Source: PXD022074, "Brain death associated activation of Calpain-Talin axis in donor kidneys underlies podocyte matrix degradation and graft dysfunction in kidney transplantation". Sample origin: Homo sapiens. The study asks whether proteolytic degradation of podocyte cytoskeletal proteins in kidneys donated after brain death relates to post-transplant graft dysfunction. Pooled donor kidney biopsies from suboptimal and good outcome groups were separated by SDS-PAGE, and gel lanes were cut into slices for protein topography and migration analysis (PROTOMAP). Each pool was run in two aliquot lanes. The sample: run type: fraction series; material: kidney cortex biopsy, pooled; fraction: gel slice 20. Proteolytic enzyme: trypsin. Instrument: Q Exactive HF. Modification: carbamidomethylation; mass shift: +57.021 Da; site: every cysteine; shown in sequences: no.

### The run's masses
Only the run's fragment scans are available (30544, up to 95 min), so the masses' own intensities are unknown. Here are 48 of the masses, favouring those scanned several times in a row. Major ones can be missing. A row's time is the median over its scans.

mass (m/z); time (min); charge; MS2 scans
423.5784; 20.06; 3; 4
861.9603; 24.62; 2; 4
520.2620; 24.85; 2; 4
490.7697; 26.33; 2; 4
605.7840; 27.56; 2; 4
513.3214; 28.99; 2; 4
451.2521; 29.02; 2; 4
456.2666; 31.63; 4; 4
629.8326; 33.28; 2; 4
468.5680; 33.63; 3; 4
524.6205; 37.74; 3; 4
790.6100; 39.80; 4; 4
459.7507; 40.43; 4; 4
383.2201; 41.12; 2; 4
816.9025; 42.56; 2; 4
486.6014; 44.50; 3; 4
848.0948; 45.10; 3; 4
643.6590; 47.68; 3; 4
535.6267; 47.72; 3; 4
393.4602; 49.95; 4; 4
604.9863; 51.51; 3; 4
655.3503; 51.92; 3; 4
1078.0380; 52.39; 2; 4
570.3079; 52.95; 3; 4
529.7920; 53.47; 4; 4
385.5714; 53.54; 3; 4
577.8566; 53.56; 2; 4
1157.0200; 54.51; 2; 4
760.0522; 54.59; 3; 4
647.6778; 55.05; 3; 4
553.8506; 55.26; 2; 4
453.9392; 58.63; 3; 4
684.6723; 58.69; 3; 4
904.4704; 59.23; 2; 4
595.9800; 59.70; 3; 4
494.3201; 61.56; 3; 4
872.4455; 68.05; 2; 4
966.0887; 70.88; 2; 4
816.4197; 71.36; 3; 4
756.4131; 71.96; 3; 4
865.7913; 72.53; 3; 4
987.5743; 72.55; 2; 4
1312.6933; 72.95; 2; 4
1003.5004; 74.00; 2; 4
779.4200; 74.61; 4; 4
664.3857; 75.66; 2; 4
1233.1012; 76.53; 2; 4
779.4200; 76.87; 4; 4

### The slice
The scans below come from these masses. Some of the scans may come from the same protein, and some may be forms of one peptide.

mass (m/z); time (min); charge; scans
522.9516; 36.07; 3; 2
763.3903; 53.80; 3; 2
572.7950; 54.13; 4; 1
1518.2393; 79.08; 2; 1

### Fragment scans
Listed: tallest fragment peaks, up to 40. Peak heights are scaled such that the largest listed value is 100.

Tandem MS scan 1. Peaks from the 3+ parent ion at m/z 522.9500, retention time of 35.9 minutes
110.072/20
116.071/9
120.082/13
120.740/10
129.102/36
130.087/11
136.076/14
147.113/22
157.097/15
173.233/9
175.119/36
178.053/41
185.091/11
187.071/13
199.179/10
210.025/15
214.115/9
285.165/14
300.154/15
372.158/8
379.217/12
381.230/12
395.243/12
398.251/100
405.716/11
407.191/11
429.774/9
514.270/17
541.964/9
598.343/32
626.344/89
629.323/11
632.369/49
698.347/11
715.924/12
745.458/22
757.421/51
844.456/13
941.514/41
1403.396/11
Candidates:
  QRLPMPSPERLDK, probability 99%
From: Large ribosomal subunit protein uL29m (MRPL47, Q9HD33)
Assignments:
y1-H2O: 129.102
y1-NH3: 130.087
y1: 147.113
internal PS-CO: 157.097
internal PS: 185.091
b2: 285.165
y6^2+: 379.217
b3-NH3: 381.230
b3: 398.251
b7^2+: 405.716
b5: 626.344
y6: 757.421
y7: 844.456
y8: 941.514

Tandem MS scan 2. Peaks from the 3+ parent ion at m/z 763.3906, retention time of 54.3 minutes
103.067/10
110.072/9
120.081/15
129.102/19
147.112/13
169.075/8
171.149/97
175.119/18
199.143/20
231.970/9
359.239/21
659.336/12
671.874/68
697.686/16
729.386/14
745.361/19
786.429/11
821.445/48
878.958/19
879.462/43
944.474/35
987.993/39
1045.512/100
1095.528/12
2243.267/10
Candidates:
  VVDSMDALDKVVQEREDALR, probability 90%
From: Large ribosomal subunit protein uL29m (MRPL47, Q9HD33)
Assignments:
a2: 171.149
y1: 175.119
b2: 199.143
y3: 359.239
y11^2+: 671.874
y12^2+: 729.386
y14^2+: 821.445
y15^2+: 878.958
y16^2+: 944.474
y17^2+: 987.993
y18^2+: 1045.512

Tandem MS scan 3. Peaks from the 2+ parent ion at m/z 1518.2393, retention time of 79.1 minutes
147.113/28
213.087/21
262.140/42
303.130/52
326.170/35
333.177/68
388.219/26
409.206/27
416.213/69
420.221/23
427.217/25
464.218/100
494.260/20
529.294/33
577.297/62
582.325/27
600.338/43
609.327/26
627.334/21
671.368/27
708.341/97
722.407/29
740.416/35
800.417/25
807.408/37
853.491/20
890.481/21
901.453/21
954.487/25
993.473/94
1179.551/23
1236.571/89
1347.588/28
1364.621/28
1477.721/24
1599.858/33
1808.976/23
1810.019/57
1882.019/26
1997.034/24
Candidates:
  STNLLAAETASLEEQLQGWGEVMLMADK, probability 99%
From: ADP-ribosylation factor-like protein 6-interacting protein 1 (ARL6IP1, Q15041)
Assignments:
y1: 147.113
y2: 262.140
b3: 303.130
y3: 333.177
a4: 388.219
b4: 416.213
y4: 464.218
b5: 529.294
y5: 577.297
b6-H2O: 582.325
b6: 600.338
b7: 671.368
y6: 708.341
b8: 800.417
y7: 807.408
b9: 901.453
b10-H2O: 954.487
y9: 993.473
y10: 1179.551
y11: 1236.571
y12-NH3: 1347.588
y12: 1364.621
y13: 1477.721

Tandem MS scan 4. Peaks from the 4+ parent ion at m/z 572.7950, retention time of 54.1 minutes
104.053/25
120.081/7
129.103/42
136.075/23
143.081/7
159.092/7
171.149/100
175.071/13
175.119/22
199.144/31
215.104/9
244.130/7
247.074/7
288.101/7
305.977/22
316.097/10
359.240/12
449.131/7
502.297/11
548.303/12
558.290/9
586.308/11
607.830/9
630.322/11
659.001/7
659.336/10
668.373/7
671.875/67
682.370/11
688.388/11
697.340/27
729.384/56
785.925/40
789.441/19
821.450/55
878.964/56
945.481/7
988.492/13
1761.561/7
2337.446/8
Same neutral mass as scan 2, in a different charge state and at about the same time. Shared peaks include that scan's b2, y1, y3, y11^2+, y12^2+, y14^2+ and y15^2+.
Candidates:
  VVDSMDALDKVVQEREDALR, probability 99%
From: Large ribosomal subunit protein uL29m (MRPL47, Q9HD33)
Assignments:
M immonium: 104.053
a2: 171.149
y1: 175.119
b2: 199.144
internal VD: 215.104
internal DK: 244.130
internal MD: 247.074
y3: 359.240
internal DSMD: 449.131
y9^2+: 558.290
y15^3+: 586.308
y10^2+: 607.830
y17^3+: 659.001
y17^3+ 13C: 659.336
y11^2+: 671.875
y18^3+: 697.340
y12^2+: 729.384
y13^2+: 785.925
y14^2+: 821.450
y15^2+: 878.964

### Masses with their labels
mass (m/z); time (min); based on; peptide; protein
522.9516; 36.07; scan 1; QRLPMPSPERLDK; MRPL47
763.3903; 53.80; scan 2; VVDSMDALDKVVQEREDALR; MRPL47
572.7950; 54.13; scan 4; VVDSMDALDKVVQEREDALR; MRPL47
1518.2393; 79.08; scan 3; STNLLAAETASLEEQLQGWGEVMLMADK; ARL6IP1

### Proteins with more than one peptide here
- Scans 1, 2 and 4: 2 peptides of Large ribosomal subunit protein uL29m (MRPL47, Q9HD33). These scans cover residues 122-154 of its 250 residues.